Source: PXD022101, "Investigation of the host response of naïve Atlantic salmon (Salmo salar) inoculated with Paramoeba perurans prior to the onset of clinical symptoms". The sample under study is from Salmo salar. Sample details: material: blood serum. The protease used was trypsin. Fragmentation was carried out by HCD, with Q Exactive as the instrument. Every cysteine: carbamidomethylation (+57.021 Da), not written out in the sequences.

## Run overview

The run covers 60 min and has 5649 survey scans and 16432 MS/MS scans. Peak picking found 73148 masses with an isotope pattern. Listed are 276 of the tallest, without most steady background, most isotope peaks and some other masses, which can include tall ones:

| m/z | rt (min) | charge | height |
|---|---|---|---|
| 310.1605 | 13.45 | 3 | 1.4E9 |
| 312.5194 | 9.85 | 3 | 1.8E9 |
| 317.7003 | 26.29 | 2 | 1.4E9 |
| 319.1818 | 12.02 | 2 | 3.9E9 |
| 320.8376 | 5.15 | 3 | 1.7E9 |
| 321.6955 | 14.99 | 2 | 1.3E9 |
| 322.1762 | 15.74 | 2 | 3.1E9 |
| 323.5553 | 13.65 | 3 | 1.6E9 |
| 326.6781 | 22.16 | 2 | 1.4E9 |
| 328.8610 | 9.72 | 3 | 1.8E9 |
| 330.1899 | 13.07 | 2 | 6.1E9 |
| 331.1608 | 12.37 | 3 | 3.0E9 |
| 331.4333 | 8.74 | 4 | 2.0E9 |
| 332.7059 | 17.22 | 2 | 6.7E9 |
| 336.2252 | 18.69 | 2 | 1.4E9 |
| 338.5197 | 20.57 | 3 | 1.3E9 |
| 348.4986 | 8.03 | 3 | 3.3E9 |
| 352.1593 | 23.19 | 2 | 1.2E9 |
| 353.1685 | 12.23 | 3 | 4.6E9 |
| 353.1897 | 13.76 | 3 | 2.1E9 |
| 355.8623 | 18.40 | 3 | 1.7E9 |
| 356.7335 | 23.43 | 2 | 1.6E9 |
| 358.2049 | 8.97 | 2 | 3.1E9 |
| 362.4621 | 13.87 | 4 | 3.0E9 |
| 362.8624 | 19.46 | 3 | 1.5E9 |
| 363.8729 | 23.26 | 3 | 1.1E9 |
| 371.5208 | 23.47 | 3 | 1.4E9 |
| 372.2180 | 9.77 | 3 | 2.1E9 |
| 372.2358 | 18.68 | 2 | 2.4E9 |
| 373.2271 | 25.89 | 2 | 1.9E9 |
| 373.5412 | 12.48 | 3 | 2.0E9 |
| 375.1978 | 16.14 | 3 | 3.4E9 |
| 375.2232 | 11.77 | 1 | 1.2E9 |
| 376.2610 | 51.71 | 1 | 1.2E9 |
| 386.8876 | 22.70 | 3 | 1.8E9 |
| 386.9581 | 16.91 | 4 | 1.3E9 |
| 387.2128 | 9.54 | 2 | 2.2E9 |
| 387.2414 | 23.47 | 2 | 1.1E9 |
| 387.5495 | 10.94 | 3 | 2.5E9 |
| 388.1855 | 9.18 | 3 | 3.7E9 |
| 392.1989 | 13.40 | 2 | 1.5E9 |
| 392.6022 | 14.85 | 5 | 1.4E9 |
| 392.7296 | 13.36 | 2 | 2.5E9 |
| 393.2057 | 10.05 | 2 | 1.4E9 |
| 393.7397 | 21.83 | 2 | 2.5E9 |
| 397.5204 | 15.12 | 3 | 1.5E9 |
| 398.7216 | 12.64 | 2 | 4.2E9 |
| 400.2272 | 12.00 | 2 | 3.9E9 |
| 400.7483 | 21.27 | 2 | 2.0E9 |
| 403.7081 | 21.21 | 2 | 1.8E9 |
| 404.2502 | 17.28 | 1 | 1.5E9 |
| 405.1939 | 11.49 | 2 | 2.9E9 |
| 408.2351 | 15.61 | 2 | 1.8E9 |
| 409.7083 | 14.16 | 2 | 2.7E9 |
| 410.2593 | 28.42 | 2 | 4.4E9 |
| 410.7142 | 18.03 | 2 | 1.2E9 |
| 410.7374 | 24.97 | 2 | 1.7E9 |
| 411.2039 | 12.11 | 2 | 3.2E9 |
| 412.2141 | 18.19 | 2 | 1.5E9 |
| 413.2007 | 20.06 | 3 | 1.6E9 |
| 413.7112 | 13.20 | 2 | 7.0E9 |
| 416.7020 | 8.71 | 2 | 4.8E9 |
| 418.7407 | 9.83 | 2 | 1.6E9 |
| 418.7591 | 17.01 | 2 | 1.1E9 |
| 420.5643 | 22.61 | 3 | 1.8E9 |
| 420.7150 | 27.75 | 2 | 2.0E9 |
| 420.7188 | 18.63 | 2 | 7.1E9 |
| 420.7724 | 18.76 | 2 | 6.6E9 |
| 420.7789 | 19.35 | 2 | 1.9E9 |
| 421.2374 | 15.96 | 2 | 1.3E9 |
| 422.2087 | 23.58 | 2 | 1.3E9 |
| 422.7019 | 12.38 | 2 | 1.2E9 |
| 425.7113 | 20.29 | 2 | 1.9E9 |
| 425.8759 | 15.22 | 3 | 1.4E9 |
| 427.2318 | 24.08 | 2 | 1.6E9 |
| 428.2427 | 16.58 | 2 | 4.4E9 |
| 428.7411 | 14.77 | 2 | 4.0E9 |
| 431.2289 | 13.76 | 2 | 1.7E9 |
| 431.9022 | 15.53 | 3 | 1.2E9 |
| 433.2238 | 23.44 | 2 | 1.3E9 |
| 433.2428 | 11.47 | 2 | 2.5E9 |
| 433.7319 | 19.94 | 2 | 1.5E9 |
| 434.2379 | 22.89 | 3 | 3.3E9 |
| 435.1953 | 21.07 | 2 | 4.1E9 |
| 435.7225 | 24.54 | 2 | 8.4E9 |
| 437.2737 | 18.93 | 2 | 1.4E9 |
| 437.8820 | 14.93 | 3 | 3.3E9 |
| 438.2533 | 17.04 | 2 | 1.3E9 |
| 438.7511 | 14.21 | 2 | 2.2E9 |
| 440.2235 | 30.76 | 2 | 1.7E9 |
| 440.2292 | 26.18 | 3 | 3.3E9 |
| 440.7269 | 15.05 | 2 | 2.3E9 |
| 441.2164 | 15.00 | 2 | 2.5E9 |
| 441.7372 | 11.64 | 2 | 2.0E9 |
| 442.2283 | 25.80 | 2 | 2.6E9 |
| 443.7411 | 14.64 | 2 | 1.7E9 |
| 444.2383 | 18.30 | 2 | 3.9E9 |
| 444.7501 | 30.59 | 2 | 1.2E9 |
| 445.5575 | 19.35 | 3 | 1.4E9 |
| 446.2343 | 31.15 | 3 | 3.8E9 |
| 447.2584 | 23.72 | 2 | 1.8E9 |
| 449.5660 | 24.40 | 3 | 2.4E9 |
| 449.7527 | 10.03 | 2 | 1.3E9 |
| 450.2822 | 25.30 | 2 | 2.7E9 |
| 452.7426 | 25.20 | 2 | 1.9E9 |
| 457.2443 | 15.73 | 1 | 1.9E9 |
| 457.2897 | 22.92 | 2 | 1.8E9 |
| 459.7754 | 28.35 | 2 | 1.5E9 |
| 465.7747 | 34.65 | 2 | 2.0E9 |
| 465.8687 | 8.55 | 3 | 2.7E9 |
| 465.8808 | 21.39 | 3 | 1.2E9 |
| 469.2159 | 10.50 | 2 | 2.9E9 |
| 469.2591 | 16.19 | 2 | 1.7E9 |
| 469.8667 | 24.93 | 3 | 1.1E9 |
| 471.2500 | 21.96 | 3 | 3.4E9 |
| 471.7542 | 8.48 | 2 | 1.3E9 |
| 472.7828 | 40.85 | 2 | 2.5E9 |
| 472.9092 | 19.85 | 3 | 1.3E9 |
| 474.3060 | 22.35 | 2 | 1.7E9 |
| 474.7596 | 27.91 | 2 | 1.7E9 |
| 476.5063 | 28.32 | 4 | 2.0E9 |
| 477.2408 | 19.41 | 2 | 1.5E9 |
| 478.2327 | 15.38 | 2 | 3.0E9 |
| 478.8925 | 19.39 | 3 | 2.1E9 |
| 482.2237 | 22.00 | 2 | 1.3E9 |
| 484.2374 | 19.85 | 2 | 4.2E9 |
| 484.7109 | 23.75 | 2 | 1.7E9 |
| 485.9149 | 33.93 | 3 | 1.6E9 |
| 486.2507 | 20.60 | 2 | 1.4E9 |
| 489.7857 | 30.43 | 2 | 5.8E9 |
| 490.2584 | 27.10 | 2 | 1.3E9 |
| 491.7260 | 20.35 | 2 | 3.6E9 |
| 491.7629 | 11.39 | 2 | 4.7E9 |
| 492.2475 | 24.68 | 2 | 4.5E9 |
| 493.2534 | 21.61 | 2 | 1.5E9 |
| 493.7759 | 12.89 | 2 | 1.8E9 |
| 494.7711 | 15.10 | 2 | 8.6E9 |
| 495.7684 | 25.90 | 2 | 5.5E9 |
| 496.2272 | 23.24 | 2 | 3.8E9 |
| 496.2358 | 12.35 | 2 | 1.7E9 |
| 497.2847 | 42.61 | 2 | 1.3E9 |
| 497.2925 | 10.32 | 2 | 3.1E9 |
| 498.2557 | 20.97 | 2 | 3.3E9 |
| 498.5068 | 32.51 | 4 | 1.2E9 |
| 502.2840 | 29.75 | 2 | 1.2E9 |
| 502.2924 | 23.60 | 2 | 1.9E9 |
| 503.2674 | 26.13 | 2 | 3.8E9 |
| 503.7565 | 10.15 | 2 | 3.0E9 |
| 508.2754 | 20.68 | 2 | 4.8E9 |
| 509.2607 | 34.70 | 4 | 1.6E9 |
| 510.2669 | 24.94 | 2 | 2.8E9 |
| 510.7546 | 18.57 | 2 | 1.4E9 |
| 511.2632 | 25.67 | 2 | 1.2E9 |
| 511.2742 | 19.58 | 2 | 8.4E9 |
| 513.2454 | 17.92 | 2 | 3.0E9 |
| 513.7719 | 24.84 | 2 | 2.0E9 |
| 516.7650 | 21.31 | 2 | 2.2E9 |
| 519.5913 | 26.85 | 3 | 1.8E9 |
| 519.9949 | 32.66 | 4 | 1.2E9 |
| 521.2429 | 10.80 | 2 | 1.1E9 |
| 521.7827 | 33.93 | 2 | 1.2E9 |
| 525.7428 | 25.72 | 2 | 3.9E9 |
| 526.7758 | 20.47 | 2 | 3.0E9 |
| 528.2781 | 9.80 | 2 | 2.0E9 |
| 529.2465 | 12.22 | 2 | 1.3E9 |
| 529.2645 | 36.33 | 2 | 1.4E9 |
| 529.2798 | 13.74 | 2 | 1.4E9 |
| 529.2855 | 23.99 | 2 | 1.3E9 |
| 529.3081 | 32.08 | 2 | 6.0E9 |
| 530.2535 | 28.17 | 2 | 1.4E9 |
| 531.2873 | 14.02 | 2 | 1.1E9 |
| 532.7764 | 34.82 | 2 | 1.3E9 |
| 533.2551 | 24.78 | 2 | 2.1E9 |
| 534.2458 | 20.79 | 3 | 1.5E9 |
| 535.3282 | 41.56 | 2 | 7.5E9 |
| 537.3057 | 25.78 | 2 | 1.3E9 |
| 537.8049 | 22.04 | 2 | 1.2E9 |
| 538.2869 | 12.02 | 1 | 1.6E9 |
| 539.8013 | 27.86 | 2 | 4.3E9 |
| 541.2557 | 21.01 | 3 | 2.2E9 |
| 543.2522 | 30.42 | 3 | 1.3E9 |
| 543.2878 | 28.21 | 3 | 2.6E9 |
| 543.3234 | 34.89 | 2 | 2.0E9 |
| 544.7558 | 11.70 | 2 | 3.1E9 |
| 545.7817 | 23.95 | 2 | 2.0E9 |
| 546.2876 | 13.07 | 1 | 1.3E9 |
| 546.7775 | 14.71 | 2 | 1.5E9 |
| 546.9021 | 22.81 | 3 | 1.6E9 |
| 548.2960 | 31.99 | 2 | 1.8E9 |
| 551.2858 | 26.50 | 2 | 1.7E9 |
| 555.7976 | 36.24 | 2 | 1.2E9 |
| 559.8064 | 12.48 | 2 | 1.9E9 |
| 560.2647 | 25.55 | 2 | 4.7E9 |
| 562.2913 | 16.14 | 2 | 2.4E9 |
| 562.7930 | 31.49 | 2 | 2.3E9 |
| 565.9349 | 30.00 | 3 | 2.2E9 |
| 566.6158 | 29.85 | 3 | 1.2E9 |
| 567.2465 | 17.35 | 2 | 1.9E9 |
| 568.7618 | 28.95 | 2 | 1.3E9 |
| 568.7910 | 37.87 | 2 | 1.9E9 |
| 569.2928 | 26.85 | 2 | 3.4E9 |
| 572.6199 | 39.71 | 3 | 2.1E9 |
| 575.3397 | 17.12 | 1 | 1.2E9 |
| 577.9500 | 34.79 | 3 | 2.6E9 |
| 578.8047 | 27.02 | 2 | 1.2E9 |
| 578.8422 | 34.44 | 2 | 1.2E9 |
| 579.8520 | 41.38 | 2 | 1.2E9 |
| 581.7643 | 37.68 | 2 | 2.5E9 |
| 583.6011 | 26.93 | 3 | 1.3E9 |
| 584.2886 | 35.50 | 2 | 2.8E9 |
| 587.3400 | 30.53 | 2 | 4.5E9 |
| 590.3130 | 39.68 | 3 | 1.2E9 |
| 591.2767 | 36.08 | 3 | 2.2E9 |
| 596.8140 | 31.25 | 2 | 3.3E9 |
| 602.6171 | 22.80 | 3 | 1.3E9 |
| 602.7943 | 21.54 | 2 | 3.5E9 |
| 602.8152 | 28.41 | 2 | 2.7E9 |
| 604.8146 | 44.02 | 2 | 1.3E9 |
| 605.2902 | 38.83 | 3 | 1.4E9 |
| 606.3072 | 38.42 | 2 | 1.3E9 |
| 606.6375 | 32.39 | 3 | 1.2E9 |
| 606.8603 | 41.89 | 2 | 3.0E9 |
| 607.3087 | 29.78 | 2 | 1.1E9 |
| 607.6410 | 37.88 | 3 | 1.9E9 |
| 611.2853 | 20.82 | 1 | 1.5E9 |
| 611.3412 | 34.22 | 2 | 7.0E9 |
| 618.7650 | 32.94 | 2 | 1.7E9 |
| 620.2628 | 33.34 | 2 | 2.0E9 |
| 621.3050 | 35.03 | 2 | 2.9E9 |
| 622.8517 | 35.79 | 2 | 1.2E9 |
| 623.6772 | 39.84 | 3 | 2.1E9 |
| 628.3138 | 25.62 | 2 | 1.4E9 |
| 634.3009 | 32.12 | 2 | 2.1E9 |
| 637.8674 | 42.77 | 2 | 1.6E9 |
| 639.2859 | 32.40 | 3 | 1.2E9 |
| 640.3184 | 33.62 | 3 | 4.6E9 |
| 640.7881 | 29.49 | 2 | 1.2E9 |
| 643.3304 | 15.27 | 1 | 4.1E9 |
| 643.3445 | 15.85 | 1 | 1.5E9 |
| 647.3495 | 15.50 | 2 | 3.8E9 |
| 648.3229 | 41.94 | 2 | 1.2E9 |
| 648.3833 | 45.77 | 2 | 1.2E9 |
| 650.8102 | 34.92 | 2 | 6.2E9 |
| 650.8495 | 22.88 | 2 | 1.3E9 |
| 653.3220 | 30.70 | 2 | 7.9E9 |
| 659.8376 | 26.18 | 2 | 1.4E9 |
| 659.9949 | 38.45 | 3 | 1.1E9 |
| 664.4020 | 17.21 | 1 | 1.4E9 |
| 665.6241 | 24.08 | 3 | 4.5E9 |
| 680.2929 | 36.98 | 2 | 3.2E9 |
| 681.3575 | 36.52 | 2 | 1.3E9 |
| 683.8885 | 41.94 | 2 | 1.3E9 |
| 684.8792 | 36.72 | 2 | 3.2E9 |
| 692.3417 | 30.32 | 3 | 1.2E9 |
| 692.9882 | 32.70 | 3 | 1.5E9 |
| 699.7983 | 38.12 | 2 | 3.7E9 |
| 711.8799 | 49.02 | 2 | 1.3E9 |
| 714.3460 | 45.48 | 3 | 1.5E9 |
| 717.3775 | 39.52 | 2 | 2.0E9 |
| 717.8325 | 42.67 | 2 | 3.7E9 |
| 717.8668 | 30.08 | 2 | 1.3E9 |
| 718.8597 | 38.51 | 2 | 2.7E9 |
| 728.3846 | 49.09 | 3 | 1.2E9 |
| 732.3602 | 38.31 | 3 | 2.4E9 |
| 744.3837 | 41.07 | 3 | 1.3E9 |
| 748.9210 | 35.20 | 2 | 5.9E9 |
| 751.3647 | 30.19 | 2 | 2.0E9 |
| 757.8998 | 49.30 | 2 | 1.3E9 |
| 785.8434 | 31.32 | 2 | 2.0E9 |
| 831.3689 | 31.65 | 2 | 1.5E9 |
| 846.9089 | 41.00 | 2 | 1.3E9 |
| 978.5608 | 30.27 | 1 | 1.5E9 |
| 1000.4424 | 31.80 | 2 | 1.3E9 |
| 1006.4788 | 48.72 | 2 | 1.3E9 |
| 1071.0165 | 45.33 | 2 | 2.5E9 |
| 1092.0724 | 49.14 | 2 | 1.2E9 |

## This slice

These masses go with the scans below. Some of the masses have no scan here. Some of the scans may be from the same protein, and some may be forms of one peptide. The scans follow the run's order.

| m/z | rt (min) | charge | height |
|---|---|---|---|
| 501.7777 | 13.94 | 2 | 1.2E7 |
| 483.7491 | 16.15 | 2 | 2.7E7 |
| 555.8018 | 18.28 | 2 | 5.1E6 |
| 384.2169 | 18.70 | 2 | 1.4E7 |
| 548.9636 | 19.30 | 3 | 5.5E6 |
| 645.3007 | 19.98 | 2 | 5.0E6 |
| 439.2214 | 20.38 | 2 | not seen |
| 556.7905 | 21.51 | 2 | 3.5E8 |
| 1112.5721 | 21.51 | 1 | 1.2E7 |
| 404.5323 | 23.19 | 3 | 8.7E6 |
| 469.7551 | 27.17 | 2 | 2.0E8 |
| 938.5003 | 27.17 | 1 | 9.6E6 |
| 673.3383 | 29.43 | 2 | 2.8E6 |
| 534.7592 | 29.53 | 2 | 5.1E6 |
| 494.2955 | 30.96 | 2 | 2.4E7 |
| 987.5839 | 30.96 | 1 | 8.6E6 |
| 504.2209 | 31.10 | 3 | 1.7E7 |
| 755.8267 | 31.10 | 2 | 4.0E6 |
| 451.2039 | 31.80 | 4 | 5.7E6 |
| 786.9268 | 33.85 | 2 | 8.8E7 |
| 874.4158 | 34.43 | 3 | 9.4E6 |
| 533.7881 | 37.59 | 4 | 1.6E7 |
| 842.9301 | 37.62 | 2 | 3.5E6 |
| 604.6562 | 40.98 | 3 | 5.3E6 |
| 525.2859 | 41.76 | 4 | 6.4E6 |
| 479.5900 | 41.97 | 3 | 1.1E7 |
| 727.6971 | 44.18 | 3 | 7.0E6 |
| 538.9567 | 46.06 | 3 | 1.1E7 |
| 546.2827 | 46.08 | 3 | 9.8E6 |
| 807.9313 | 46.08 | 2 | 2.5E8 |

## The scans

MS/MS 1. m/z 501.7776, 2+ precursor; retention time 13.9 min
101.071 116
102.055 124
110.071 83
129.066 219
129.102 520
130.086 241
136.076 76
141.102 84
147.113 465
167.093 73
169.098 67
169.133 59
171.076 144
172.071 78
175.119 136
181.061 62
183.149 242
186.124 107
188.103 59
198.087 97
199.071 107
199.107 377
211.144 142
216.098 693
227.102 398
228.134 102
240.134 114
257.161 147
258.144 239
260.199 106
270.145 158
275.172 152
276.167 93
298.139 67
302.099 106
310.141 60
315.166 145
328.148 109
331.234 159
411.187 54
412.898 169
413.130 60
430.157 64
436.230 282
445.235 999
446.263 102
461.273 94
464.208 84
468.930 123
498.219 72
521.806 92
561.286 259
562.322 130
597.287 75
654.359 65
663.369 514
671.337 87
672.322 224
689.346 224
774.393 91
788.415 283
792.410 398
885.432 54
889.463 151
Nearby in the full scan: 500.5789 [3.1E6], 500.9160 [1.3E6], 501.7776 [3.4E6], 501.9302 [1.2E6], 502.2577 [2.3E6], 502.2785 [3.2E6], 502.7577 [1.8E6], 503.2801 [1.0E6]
Likeliest peptide: LPETTSVQK 99%
What each peak is: Imm-Q 101.07, Imm-E 102.06, y1-H2O 129.10, y1-NH3 130.09, y1 147.11, a2 183.15, b2 211.14, y2-H2O 257.16, y2-NH3 258.14, y2 275.17, internal PET-H2O 310.14, internal PET 328.15, y8-H2O(2+) 436.23, y8(2+) 445.24, y4 461.27, y5 562.32, y6 663.37, y7-H2O 774.39, y7 792.41, y8 889.46
Likely also present: TNVQDDALK, 2+, precursor 502.26. Ions: b2 216.10, y2 260.20, b3 315.17, y3 331.23, y4 446.26, y5 561.29, y6 689.35, y7 788.42

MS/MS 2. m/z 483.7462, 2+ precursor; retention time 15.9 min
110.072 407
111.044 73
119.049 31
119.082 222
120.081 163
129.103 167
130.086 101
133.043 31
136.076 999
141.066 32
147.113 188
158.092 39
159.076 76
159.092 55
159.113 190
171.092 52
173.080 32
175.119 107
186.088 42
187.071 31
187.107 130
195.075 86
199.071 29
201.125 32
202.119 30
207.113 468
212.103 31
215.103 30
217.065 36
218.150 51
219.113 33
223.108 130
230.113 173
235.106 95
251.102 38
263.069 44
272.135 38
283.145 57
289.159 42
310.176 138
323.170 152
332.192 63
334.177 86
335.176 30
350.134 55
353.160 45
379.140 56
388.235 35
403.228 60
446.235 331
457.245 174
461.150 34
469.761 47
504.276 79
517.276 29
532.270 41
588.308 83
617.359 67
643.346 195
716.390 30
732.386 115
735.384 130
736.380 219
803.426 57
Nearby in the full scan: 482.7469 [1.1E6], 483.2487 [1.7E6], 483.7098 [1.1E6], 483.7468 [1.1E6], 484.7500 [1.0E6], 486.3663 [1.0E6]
Likeliest peptide: YADLTANAK 99%
What each peak is: y1-H2O 129.10, y1-NH3 130.09, Imm-Y 136.08, y1 147.11, y2-NH3 201.13, y4(2+) 202.12, a2 207.11, y2 218.15, b2 235.11, y3 332.19, b3 350.13, y4 403.23, y5 504.28, y6 617.36, y7 732.39, y8 803.43

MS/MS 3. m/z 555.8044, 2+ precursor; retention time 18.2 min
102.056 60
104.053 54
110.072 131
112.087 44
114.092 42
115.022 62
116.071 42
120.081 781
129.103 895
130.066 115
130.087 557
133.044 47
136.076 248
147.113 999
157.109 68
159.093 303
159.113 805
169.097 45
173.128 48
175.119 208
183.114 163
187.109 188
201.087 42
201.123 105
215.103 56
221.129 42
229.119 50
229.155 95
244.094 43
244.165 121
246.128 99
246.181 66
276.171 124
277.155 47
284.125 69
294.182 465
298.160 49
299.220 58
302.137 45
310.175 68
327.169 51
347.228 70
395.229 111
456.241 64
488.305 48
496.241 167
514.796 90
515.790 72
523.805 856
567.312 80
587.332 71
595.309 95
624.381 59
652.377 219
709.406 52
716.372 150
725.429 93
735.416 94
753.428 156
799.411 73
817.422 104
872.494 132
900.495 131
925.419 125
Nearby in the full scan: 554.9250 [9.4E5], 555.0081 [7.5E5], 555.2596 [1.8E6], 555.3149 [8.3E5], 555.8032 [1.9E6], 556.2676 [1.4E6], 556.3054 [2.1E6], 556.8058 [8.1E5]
Likeliest peptide: RM[Oxidation]IVAETFK 98%
What each peak is: Imm-E 102.06, Imm-M 104.05, Imm-R-NH3 112.09, Imm-F 120.08, y1-H2O 129.10, y1-NH3 130.09, y1 147.11, y2-H2O 276.17, y2-NH3 277.16, internal AET-H2O 284.13, y2 294.18, y5(2+) 298.16, internal AET 302.14, y3 395.23, prec-CH4SO(2+) 523.81, b5 587.33, y5 595.31, b6-CH4SO 652.38, b6 716.37, b7-CH4SO 753.43, b7-H2O 799.41, b7 817.42, b8-CH4SO 900.50

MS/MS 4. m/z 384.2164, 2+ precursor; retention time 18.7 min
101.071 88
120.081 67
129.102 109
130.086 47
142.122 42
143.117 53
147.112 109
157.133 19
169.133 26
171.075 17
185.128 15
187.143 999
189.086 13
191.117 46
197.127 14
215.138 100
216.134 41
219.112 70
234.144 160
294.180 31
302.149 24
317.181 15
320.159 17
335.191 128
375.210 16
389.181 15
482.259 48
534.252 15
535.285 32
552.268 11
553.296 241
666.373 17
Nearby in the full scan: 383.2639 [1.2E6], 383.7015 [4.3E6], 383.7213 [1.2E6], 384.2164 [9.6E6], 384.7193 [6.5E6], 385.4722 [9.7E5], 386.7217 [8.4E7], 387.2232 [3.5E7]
Likeliest peptide: TLAFTSK 99%
What each peak is: Imm-F 120.08, y1-H2O 129.10, y1-NH3 130.09, y1 147.11, internal LA-CO 157.13, internal TS-H2O 171.08, internal LA 185.13, a2 187.14, internal TS 189.09, internal AF-CO 191.12, b2-H2O 197.13, b2 215.14, y2-H2O 216.13, internal AF 219.11, y2 234.14, internal AFT-H2O 302.15, y3-H2O 317.18, internal AFT 320.16, y3 335.19, prec-H2O(2+) 375.21, y4 482.26, y5-H2O 535.29, y5 553.30, y6 666.37

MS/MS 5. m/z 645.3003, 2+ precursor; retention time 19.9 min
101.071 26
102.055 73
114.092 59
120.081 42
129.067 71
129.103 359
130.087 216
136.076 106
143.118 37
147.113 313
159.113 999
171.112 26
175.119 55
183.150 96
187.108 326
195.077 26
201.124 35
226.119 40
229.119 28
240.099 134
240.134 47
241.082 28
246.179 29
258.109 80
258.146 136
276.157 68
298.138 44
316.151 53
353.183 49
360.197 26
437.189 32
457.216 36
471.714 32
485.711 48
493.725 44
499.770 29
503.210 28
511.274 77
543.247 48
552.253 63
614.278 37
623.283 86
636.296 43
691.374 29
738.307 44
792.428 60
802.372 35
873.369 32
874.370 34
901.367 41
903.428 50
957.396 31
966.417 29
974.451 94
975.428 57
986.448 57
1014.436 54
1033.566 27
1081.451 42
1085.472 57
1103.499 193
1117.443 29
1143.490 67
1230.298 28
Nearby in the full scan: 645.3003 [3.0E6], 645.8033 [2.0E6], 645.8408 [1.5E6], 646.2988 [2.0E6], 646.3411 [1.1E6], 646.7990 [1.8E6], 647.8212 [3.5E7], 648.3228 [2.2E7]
Likeliest peptide: none found

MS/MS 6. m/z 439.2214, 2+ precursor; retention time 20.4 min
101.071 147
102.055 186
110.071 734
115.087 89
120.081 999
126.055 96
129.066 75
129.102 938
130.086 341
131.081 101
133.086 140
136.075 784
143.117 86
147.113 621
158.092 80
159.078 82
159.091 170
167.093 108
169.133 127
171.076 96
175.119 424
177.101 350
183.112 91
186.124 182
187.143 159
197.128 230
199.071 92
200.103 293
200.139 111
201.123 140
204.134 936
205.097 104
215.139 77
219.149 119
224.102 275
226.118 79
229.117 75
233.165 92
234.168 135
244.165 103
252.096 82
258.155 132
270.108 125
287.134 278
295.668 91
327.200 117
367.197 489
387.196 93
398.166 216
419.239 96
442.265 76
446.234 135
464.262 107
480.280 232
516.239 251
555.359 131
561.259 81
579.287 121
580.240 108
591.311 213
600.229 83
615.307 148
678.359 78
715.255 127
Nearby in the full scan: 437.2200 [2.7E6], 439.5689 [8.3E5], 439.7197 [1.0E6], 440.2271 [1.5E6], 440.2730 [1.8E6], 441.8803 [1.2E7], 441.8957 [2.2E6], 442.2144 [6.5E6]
Likeliest peptide: [Gln->pyro-Glu]-QSAQLYGK 90%
What each peak is: Imm-Q 101.07, y1-H2O 129.10, y1-NH3 130.09, Imm-Y 136.08, y1 147.11, a2 171.08, y2-H2O 186.12, b2 199.07, y2 204.13, b3-H2O 252.10, b3 270.11, internal SAQ 287.13, y3 367.20, b4 398.17, y4 480.28, y5-NH3 591.31

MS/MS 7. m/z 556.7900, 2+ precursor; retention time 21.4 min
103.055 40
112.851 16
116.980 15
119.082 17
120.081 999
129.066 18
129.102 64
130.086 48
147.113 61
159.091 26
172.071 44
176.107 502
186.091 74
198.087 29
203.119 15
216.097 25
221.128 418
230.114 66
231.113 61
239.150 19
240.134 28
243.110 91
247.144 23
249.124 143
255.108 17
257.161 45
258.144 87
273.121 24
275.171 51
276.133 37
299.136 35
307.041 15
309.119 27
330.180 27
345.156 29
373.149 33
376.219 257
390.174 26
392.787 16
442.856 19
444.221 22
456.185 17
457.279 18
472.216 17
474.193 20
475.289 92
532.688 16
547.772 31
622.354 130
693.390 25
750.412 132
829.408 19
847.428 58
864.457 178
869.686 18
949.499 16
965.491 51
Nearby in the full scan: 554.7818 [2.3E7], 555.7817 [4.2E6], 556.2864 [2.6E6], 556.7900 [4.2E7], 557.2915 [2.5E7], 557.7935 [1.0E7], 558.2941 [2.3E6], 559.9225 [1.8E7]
Likeliest peptide: FTNGAFVTQK 99%
What each peak is: Imm-F 120.08, internal GA 129.07, y1-H2O 129.10, y1-NH3 130.09, y1 147.11, internal NG 172.07, internal TN-H2O 198.09, internal TN 216.10, a2 221.13, internal TQ 230.11, b2-H2O 231.11, internal NGA 243.11, internal FV 247.14, b2 249.12, internal TNG-H2O 255.11, y2-H2O 257.16, y2-NH3 258.14, internal TNG 273.12, y2 275.17, internal GAF 276.13, b3-H2O 345.16, y3 376.22, internal NGAF 390.17, y4-H2O 457.28, b5-NH3 474.19, y4 475.29, y5 622.35, y6 693.39, y7 750.41, y8-NH3 847.43, y8 864.46, y9 965.49

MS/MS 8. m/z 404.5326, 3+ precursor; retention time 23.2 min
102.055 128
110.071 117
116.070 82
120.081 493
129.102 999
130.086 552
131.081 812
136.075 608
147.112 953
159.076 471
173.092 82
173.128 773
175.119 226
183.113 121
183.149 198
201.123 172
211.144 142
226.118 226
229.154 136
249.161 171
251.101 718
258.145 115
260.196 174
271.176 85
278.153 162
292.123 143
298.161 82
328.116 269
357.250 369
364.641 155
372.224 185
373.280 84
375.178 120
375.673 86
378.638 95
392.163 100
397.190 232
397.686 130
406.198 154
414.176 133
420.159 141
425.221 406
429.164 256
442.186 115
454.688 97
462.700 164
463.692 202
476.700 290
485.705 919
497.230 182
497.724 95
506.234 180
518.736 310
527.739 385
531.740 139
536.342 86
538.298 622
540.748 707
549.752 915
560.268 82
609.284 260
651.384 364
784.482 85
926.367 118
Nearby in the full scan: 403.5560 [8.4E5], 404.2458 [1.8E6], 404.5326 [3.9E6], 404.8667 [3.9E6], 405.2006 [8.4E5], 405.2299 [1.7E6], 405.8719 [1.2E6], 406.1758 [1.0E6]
Likeliest peptide: ISAETDTVPLK and a calcium ion in place of two protons (+37.947 Da), position not fixed by the fragments 90%
What each peak is: Imm-E 102.06, y1-H2O 129.10, y1-NH3 130.09, y1 147.11, a2 173.13, b2-H2O 183.11, b2 201.12, y2 260.20, y3 357.25, y7-H2O(2+) 397.19, y7-NH3(2+) 397.69, y7(2+) 406.20, y9-H2O(2+) 497.23, y9-NH3(2+) 497.72, y9(2+) 506.23, y10-H2O(2+) 540.75, y10(2+) 549.75

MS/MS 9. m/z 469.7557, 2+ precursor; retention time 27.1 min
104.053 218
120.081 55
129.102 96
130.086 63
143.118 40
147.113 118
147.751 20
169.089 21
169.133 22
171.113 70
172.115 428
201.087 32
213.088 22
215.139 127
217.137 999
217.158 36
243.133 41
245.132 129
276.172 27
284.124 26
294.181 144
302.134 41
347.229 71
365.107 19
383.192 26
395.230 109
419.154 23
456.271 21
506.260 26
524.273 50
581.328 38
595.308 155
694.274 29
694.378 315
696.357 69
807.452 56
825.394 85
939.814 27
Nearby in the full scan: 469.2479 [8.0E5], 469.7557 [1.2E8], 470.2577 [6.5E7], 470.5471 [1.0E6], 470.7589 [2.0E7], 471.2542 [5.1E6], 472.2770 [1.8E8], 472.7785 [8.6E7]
Relative to scan 3, this peptide measures about 172.10 Da lighter. Recurring here: scan 3's y1, y2, y3 and y5.
Likeliest peptide: MIVAETFK 99%
What each peak is: Imm-M 104.05, Imm-F 120.08, y1-H2O 129.10, y1-NH3 130.09, internal VA-CO 143.12, y1 147.11, internal VA 171.11, internal AE 201.09, a2 217.14, b2 245.13, y2-H2O 276.17, internal AET-H2O 284.12, y2 294.18, internal AET 302.13, y3 395.23, y4-H2O 506.26, y4 524.27, y5 595.31, y6 694.38, y7 807.45
Likely also present: IEDSFSLK, 2+, precursor 469.74. Ions: b2 243.13, y3 347.23, y5 581.33, y6 696.36, y7 825.39

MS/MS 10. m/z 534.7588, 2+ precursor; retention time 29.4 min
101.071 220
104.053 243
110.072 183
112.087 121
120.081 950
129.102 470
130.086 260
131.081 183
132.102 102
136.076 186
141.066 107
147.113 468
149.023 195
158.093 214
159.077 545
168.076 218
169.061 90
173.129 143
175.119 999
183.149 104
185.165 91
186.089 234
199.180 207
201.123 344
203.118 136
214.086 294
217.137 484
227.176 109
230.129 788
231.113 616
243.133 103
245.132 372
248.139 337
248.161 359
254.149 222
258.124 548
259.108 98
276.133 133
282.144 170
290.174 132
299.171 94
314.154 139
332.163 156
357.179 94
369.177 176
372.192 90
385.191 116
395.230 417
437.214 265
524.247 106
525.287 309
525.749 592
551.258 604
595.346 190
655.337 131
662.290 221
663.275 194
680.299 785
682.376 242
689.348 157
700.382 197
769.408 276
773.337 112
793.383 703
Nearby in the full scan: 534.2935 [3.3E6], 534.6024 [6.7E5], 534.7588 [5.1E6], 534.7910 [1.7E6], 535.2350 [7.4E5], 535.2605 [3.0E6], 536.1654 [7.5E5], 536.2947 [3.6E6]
Likeliest peptide: QFIENFDR 99%
What each peak is: a1 101.07, Imm-R-NH3 112.09, Imm-F 120.08, y1-NH3 158.09, y1 175.12, a2 248.14, b2-H2O 258.12, b2-NH3 259.11, b2 276.13, internal IEN 357.18, b3-NH3 372.19, y3 437.21, prec-H2O(2+) 525.75, y4 551.26, y5-H2O 662.29, y5-NH3 663.28, y5 680.30, y6 793.38

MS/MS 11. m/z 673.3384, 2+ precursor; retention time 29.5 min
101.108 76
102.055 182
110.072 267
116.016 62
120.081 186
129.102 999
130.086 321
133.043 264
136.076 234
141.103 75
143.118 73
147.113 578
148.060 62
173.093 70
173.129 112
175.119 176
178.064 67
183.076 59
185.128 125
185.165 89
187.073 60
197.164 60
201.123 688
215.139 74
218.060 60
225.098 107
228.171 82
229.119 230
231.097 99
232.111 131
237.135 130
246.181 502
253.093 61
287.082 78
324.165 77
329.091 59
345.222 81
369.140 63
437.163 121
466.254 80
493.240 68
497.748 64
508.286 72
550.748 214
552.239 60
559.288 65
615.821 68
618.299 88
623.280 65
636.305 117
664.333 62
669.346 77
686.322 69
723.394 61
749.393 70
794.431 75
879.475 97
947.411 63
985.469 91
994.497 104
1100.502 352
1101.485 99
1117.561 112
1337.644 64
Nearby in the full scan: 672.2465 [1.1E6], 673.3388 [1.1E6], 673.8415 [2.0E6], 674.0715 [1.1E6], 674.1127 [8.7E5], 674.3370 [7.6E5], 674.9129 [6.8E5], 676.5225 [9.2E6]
Likeliest peptide: no peptide assigned

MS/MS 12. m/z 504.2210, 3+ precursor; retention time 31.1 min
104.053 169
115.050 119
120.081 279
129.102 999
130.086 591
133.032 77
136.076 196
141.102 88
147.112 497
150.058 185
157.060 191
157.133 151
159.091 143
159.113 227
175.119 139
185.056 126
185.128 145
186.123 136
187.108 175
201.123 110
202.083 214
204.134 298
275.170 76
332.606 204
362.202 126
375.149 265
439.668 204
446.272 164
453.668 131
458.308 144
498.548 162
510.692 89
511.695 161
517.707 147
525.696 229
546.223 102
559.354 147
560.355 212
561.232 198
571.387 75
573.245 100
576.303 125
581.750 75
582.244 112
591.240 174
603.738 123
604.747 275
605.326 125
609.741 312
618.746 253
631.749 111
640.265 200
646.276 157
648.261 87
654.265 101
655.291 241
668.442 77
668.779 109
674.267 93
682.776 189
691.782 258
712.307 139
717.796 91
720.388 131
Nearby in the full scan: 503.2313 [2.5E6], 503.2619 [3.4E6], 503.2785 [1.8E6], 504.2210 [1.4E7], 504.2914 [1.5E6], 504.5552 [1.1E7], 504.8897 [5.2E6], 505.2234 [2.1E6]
Likeliest peptide: SNFYNLEGSVSAGK and a calcium ion in place of two protons (+37.947 Da), position not fixed by the fragments 90%
What each peak is: Imm-F 120.08, y1-H2O 129.10, y1-NH3 130.09, Imm-Y 136.08, y1 147.11, b2-NH3 185.06, y2-H2O 186.12, y2-NH3 187.11, b2 202.08, y2 204.13, y3 275.17, y4 362.20, prec-NH3(3+) 498.55, y11-NH3(2+) 573.25, y11(2+) 581.75, y7 605.33, y12-H2O(2+) 646.28, y12(2+) 655.29, y13(2+) 712.31

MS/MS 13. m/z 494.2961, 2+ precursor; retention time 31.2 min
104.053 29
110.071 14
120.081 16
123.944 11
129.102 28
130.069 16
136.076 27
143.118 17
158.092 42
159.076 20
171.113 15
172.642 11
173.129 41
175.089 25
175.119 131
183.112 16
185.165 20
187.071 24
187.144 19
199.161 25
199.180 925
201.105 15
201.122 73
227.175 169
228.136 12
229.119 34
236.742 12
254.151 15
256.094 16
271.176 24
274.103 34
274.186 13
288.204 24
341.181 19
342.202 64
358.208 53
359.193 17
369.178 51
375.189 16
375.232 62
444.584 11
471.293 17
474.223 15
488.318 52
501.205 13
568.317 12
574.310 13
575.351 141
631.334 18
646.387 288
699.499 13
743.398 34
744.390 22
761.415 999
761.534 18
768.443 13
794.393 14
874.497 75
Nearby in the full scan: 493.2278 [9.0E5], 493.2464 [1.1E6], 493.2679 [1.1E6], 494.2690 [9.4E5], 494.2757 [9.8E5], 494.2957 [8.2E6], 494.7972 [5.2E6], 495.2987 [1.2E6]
Likeliest peptide: LIDASISIR 99%
What each peak is: y1-NH3 158.09, internal AS 159.08, internal SI-CO 173.13, y1 175.12, internal SI-H2O 183.11, internal DA 187.07, a2 199.18, internal SI 201.12, b2 227.18, internal ID 229.12, internal DAS-H2O 256.09, y2-NH3 271.18, internal DAS 274.10, y2 288.20, b3 342.20, y3-NH3 358.21, internal ASIS 359.19, y3 375.23, y4-NH3 471.29, y4 488.32, y5 575.35, y6 646.39, y7-H2O 743.40, y7-NH3 744.39, y7 761.42, y8 874.50

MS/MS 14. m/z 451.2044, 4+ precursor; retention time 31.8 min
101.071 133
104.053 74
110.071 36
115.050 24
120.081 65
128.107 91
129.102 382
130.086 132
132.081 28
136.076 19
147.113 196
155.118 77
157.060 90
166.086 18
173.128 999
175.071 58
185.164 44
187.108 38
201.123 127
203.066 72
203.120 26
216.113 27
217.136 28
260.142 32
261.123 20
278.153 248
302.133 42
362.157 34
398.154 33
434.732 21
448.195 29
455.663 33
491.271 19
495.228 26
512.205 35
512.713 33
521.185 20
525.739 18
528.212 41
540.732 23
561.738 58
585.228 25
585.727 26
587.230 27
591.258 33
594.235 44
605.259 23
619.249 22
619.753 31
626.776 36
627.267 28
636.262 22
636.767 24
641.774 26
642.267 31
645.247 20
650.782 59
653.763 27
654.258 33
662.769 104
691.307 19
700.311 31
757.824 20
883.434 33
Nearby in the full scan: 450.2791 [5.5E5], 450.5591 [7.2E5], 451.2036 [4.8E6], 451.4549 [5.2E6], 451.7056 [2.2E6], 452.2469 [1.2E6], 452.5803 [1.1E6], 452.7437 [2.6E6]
Likeliest peptide: TVSDVLDQQVGQTDMK plus a calcium ion in place of two protons (+37.947 Da), site not determined 40%
What each peak is: Imm-Q 101.07, Imm-M 104.05, y1-H2O 129.10, y1-NH3 130.09, y1 147.11, a2 173.13, internal SD-CO 175.07, internal VS 187.11, b2 201.12, internal SD 203.07, y2-H2O 260.14, y2-NH3 261.12, y2 278.15, internal VSD 302.13, y10-H2O(2+) 585.23, y10-NH3(2+) 585.73, y10(2+) 594.24, y5-NH3 605.26, y11-H2O(2+) 641.77, y11-NH3(2+) 642.27, y11(2+) 650.78, y12-H2O(2+) 691.31, y12(2+) 700.31, y13(2+) 757.82

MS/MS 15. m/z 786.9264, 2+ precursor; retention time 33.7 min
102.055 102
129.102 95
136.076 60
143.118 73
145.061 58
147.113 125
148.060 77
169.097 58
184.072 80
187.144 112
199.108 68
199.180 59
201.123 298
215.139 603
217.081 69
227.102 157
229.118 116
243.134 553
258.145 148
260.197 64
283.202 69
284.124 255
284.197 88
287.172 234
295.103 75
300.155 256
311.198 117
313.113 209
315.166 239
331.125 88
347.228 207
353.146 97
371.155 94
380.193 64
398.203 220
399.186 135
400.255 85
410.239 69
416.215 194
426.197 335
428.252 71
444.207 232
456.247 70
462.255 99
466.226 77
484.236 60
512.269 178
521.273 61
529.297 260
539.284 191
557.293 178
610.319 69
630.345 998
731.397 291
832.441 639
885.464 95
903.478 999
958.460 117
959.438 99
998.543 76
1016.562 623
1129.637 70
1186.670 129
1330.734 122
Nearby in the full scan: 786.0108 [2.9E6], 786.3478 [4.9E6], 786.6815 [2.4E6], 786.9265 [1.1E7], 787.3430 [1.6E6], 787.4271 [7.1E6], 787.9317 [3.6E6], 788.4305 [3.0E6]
Likeliest peptide: IEGSGLLATTPADSIK 99%
What each peak is: Imm-E 102.06, y1-H2O 129.10, internal GS 145.06, y1 147.11, internal PA 169.10, internal TP 199.11, internal SI 201.12, a2 215.14, b2 243.13, internal SGL 258.15, y2 260.20, internal PAD 284.12, internal GLL 284.20, b3 300.16, internal GSGL 315.17, internal EGSG 331.13, y3 347.23, internal PADS 371.16, a5 416.22, b5-H2O 426.20, b5 444.21, y4 462.26, internal PADSI 484.24, a6 529.30, b6-H2O 539.28, b6 557.29, y6 630.35, y7 731.40, y8 832.44, y9-H2O 885.46, y9 903.48, y10-H2O 998.54, y10 1016.56, y11 1129.64, y12 1186.67

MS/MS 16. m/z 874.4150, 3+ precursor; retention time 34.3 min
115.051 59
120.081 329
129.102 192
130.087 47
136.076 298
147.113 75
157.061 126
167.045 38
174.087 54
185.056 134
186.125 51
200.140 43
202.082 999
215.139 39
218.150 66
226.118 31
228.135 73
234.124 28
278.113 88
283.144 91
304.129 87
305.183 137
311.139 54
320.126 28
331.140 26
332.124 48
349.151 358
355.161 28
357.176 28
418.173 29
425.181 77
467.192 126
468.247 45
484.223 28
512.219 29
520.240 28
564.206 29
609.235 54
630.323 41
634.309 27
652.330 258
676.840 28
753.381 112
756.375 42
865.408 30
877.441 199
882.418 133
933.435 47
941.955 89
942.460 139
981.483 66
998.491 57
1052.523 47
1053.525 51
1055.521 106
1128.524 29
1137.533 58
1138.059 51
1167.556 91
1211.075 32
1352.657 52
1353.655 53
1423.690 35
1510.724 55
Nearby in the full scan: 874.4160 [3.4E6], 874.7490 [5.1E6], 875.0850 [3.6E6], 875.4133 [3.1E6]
Likeliest peptide: SNFYNLEGSVSAGKDAVETPSYSAK 99%
What each peak is: Imm-F 120.08, y1-H2O 129.10, y1-NH3 130.09, Imm-Y 136.08, y1 147.11, a2 174.09, b2-NH3 185.06, internal GK 186.13, y2-H2O 200.14, b2 202.08, y2 218.15, internal NL 228.14, internal YN 278.11, internal FY-CO 283.14, y3 305.18, internal FY 311.14, b3-H2O 331.14, b3-NH3 332.12, b3 349.15, internal NLE 357.18, internal NFY 425.18, y4 468.25, b4 512.22, internal YNLE 520.24, b5-NH3 609.24, y6-H2O 634.31, y6 652.33, y13(2+) 676.84, y7 753.38, y8-NH3 865.41, y18(2+) 877.44, y8 882.42, y19-NH3(2+) 933.44, y19(2+) 941.96, y19(2+) M+1 942.46, y9 981.48, y20(2+) 998.49, y10 1052.52, y10 M+1 1053.53, y21(2+) 1055.52, y22-NH3(2+) 1128.52, y11 1167.56, y13 1352.66, y13 M+1 1353.66, y14 1423.69, y15 1510.72

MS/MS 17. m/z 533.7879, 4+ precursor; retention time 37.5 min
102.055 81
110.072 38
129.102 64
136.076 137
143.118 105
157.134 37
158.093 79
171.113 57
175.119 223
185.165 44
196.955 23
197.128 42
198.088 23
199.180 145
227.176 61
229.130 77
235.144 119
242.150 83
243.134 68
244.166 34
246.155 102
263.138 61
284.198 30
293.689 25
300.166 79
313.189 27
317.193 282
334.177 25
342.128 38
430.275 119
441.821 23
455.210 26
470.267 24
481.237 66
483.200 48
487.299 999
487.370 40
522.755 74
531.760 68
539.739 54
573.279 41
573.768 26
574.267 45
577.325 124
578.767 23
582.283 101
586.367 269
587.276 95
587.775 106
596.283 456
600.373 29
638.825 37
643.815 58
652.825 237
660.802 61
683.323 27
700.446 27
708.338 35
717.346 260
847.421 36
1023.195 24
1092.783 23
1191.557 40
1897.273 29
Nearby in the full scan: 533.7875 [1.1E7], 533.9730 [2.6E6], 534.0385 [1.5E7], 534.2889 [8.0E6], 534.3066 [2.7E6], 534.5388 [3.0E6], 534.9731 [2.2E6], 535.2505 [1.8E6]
Likeliest peptide: LLGAHMSHNTELEIVGLAAR 99%
What each peak is: Imm-E 102.06, Imm-H 110.07, internal LG-CO 143.12, y1-NH3 158.09, internal LG 171.11, y1 175.12, a2 199.18, b2 227.18, y2-NH3 229.13, internal LGA 242.15, internal EL 243.13, y2 246.16, b3 284.20, y6(2+) 293.69, y3-NH3 300.17, internal GLAA 313.19, y3 317.19, y4 430.28, y5-NH3 470.27, b9(2+) 481.24, y5 487.30, b10-H2O(2+) 522.76, b10(2+) 531.76, y6 586.37, b11-H2O(2+) 587.28, b11-H2O(2+) M+1 587.78, b11(2+) 596.28, b12-H2O(2+) 643.82, b12(2+) 652.83, b13-H2O(2+) 708.34, b13(2+) 717.35, b8 847.42, b11 1191.56

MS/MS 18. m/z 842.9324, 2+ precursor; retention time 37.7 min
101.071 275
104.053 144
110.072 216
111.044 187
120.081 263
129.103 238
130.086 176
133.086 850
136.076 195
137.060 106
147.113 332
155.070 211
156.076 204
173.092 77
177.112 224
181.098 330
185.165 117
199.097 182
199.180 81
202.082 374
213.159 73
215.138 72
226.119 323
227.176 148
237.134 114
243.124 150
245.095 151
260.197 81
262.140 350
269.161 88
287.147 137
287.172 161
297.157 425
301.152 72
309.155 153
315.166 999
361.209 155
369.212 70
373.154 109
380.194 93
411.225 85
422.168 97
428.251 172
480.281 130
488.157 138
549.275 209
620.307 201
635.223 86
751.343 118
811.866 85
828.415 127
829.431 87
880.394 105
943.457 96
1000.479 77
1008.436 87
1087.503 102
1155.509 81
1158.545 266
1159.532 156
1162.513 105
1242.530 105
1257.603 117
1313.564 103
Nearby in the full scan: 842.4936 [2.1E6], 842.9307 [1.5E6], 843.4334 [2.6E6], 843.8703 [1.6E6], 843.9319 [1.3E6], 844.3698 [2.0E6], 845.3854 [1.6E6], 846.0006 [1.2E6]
Likeliest peptide: NSLLVASGN[Deamidated]ANYGYLK 90% or NSLLVASGNAN[Deamidated]YGYLK 5%
Positional isomers that this scan does not fully resolve.
What each peak is (top candidate): y1-H2O 129.10, y1-NH3 130.09, Imm-Y 136.08, y1 147.11, b2 202.08, y2 260.20, a3 287.17, b3-H2O 297.16, b3 315.17, b4-NH3 411.23, b4 428.25, y4 480.28, y12-H2O(2+) 620.31, y7 828.42, y8 943.46, y9 1000.48, y10 1087.50, y11 1158.55, y12 1257.60

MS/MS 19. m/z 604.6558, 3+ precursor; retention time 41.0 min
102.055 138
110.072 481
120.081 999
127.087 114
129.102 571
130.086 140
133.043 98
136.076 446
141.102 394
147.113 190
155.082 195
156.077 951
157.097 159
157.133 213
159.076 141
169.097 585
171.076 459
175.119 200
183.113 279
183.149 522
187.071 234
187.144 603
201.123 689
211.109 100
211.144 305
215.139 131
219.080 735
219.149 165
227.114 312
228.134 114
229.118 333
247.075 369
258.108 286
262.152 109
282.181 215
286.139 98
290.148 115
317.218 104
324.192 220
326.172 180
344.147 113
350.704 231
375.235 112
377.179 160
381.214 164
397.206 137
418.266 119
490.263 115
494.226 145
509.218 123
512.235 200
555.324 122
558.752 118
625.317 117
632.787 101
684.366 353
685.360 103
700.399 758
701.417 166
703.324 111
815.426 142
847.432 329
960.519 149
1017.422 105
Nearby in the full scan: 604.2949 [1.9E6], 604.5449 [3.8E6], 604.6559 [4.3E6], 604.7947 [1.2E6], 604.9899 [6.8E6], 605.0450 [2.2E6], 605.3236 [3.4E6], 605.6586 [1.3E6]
Likeliest peptide: IPAIN[Deamidated]DLNLYEHTGLK 80% or IPAINDLN[Deamidated]LYEHTGLK 15%
Positional isomers that this scan does not fully resolve.
What each peak is (top candidate): Imm-E 102.06, Imm-H 110.07, y1-H2O 129.10, y1-NH3 130.09, Imm-Y 136.08, y1 147.11, a2 183.15, y4-NH3(2+) 201.12, b2 211.14, b3 282.18, y3 317.22, internal IN[Deamidated]D 344.15, internal PAIN[Deamidated] 397.21, y4 418.27, internal PAIN[Deamidated]D 512.24, y5 555.32, b6 625.32, y6 684.37, y7 847.43, y8 960.52

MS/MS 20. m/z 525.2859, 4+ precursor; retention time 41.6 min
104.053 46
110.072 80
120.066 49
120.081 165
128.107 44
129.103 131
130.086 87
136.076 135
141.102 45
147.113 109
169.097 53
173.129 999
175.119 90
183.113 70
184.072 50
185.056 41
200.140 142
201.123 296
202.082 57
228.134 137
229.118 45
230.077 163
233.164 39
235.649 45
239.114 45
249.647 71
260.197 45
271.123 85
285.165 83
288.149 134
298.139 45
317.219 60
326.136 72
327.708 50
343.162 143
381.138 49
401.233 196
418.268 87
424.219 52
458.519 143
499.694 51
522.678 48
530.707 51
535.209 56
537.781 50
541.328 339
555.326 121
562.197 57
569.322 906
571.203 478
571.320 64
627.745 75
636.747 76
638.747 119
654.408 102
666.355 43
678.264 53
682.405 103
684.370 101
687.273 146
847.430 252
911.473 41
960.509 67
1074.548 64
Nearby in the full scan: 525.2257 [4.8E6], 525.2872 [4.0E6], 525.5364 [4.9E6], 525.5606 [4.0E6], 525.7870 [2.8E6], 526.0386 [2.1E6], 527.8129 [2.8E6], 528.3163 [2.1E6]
Likeliest peptide: MRIPAINDLNLYEHTGLK 99%
What each peak is: Imm-M 104.05, Imm-H 110.07, y1-H2O 129.10, y1-NH3 130.09, Imm-Y 136.08, internal PA-CO 141.10, y1 147.11, internal PA 169.10, internal IN-CO 200.14, b3(2+) 201.12, internal ND-CO 202.08, internal IN 228.13, internal DL 229.12, internal ND 230.08, internal HT 239.11, b4(2+) 249.65, y2 260.20, b2-NH3 271.12, b5(2+) 285.17, b2 288.15, y3 317.22, internal IND 343.16, b3 401.23, y4 418.27, y7(2+) 424.22, y9(2+) 537.78, a5 541.33, y5 555.33, b5 569.32, a6 654.41, y6-H2O 666.36, b6 682.41, y6 684.37, y7 847.43, b8 911.47, y8 960.51, y9 1074.55

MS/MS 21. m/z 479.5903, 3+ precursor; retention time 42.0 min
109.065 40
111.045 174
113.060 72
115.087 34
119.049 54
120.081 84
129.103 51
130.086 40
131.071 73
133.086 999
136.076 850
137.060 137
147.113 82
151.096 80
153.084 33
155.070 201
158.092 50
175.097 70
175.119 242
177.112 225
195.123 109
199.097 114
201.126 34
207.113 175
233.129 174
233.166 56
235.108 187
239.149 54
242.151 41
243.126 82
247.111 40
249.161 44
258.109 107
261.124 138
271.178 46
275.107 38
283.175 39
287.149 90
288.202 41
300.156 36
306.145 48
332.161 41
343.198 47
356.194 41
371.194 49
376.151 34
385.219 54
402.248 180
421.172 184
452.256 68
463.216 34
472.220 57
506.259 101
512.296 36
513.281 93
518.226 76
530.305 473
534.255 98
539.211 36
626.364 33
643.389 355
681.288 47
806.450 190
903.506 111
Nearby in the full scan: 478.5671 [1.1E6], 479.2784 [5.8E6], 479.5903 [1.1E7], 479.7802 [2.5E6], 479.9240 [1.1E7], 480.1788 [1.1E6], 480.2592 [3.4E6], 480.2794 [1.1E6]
Likeliest peptide: YAADIPYLQNLR 99%
What each peak is: Imm-Y 136.08, y1-NH3 158.09, y1 175.12, a2 207.11, internal PY-CO 233.13, b2 235.11, internal LQ 242.15, internal AAD 258.11, internal PY 261.12, y2-NH3 271.18, y2 288.20, internal ADI 300.16, b3 306.15, internal LQN 356.19, internal AADI 371.19, y3-NH3 385.22, y3 402.25, b4 421.17, y7(2+) 452.26, a5 506.26, y4-H2O 512.30, y4-NH3 513.28, y4 530.31, b5 534.26, y5-NH3 626.36, y5 643.39, y6 806.45, y7 903.51

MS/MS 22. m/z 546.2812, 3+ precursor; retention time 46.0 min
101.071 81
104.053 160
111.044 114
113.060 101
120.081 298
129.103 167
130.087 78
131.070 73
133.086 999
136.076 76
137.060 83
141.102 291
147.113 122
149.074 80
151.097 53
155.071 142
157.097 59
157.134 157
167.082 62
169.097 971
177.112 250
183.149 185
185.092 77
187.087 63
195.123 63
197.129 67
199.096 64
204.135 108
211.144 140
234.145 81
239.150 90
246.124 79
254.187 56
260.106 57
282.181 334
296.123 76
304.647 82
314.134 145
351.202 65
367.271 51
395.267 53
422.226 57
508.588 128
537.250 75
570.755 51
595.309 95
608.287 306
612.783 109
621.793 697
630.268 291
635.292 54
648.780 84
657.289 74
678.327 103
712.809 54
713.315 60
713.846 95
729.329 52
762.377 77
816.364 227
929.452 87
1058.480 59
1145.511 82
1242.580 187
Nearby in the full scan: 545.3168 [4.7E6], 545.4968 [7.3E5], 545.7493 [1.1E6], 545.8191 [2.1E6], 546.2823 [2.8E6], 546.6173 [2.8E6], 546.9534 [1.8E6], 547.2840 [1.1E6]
Likeliest peptide: no reliable match

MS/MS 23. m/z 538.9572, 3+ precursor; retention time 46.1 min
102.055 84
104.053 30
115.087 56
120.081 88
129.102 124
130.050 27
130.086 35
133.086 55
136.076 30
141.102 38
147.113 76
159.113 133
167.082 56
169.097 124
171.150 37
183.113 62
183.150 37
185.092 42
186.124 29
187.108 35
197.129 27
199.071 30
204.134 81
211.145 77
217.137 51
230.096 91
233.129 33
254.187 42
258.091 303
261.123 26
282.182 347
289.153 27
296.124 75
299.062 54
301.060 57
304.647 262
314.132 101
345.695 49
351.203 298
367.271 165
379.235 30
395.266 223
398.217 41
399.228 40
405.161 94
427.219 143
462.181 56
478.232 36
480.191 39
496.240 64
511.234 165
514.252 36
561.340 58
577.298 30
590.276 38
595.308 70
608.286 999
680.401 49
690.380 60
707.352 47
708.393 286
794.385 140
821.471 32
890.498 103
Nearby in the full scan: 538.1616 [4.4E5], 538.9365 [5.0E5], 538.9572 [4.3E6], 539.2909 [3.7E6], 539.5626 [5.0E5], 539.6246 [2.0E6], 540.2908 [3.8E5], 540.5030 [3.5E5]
Likeliest peptide: LPAIPSEISVPCFGK 99%
What each peak is: Imm-E 102.06, Imm-F 120.08, y1-H2O 129.10, y1-NH3 130.09, internal PA-CO 141.10, y1 147.11, internal PS-H2O 167.08, internal PA 169.10, a2 183.15, internal PS 185.09, y2-H2O 186.12, y2-NH3 187.11, internal VP 197.13, y2 204.13, b2 211.15, internal PC-CO 230.10, a3 254.19, internal PC 258.09, b3 282.18, y5(2+) 304.65, y3 351.20, a4 367.27, internal PAIP 379.24, b4 395.27, internal PCF 405.16, internal IPSE 427.22, internal PCFG 462.18, y4 511.23, internal PSEIS 514.25, b6-H2O 561.34, internal PAIPSE 595.31, y5 608.29, a7 680.40, b7-H2O 690.38, y6 707.35, b7 708.39, y7 794.39, b8 821.47, b9-H2O 890.50

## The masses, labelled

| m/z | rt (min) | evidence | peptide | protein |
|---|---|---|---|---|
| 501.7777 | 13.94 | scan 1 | LPETTSVQK | apobb.1 |
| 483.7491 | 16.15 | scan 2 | YADLTANAK | apobb.1 |
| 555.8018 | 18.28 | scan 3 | RM[Oxidation]IVAETFK | apobb.1 |
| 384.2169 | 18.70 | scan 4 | TLAFTSK | apobb.1 |
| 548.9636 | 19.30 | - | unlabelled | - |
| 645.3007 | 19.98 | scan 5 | unlabelled | - |
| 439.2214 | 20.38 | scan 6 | [Gln->pyro-Glu]-QSAQLYGK | apobb.1 |
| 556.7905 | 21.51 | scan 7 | FTNGAFVTQK | apobb.1 |
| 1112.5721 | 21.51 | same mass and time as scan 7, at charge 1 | FTNGAFVTQK | apobb.1 |
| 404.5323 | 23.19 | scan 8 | ISAETDTVPLK plus a calcium ion in place of two protons (+37.947 Da), site not determined | apobb.1 |
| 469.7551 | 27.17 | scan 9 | MIVAETFK | apobb.1 |
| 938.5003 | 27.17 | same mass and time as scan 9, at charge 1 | MIVAETFK | apobb.1 |
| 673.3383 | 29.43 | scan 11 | unlabelled | - |
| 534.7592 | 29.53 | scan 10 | QFIENFDR | apobb.1 |
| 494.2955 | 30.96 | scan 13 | LIDASISIR | apobb.1 |
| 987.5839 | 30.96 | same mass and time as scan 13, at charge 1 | LIDASISIR | apobb.1 |
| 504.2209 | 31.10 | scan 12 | SNFYNLEGSVSAGK and a calcium ion in place of two protons (+37.947 Da), position not fixed by the fragments | apobb.1 |
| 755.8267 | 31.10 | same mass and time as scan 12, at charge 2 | SNFYNLEGSVSAGK with a calcium ion in place of two protons (+37.947 Da) (unlocalised) | apobb.1 |
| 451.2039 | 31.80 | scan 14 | TVSDVLDQQVGQTDMK and a calcium ion in place of two protons (+37.947 Da), position not fixed by the fragments (only a guess) | apobb.1, if the peptide is right |
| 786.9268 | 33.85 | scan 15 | IEGSGLLATTPADSIK | apobb.1 |
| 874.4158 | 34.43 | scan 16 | SNFYNLEGSVSAGKDAVETPSYSAK | apobb.1 |
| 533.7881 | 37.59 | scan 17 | LLGAHMSHNTELEIVGLAAR | apobb.1 |
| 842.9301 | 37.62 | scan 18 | NSLLVASGN[Deamidated]ANYGYLK (site uncertain) | apobb.1 |
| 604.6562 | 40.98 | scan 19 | IPAIN[Deamidated]DLNLYEHTGLK (site uncertain) | apobb.1 |
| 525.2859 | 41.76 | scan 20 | MRIPAINDLNLYEHTGLK | apobb.1 |
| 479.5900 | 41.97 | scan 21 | YAADIPYLQNLR | apobb.1 |
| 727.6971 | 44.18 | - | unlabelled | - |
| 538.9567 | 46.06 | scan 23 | LPAIPSEISVPCFGK | apobb.1 |
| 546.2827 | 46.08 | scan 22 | unlabelled | - |
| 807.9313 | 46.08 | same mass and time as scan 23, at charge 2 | LPAIPSEISVPCFGK | apobb.1 |

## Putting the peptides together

- Scans 1, 2, 3, 4, 6, 7, 8, 9, 10, 12, 13, 15, 16, 17, 18, 19, 20, 21 and 23: 19 peptides of Apolipoprotein B-100 isoform X1 (apobb.1, A0A1S3M8X5). These scans cover residues 1132-1140, 1209-1220, 1320-1344, 1360-1375, 1386-1394, 1669-1675, 1750-1758, 1765-1784, 1829-1836, 2143-2150, 2584-2598, 2663-2671, 2742-2751, 2797-2807, 2837-2852 and 2980-2997 of its 3630 residues. Scan 14 may belong here too.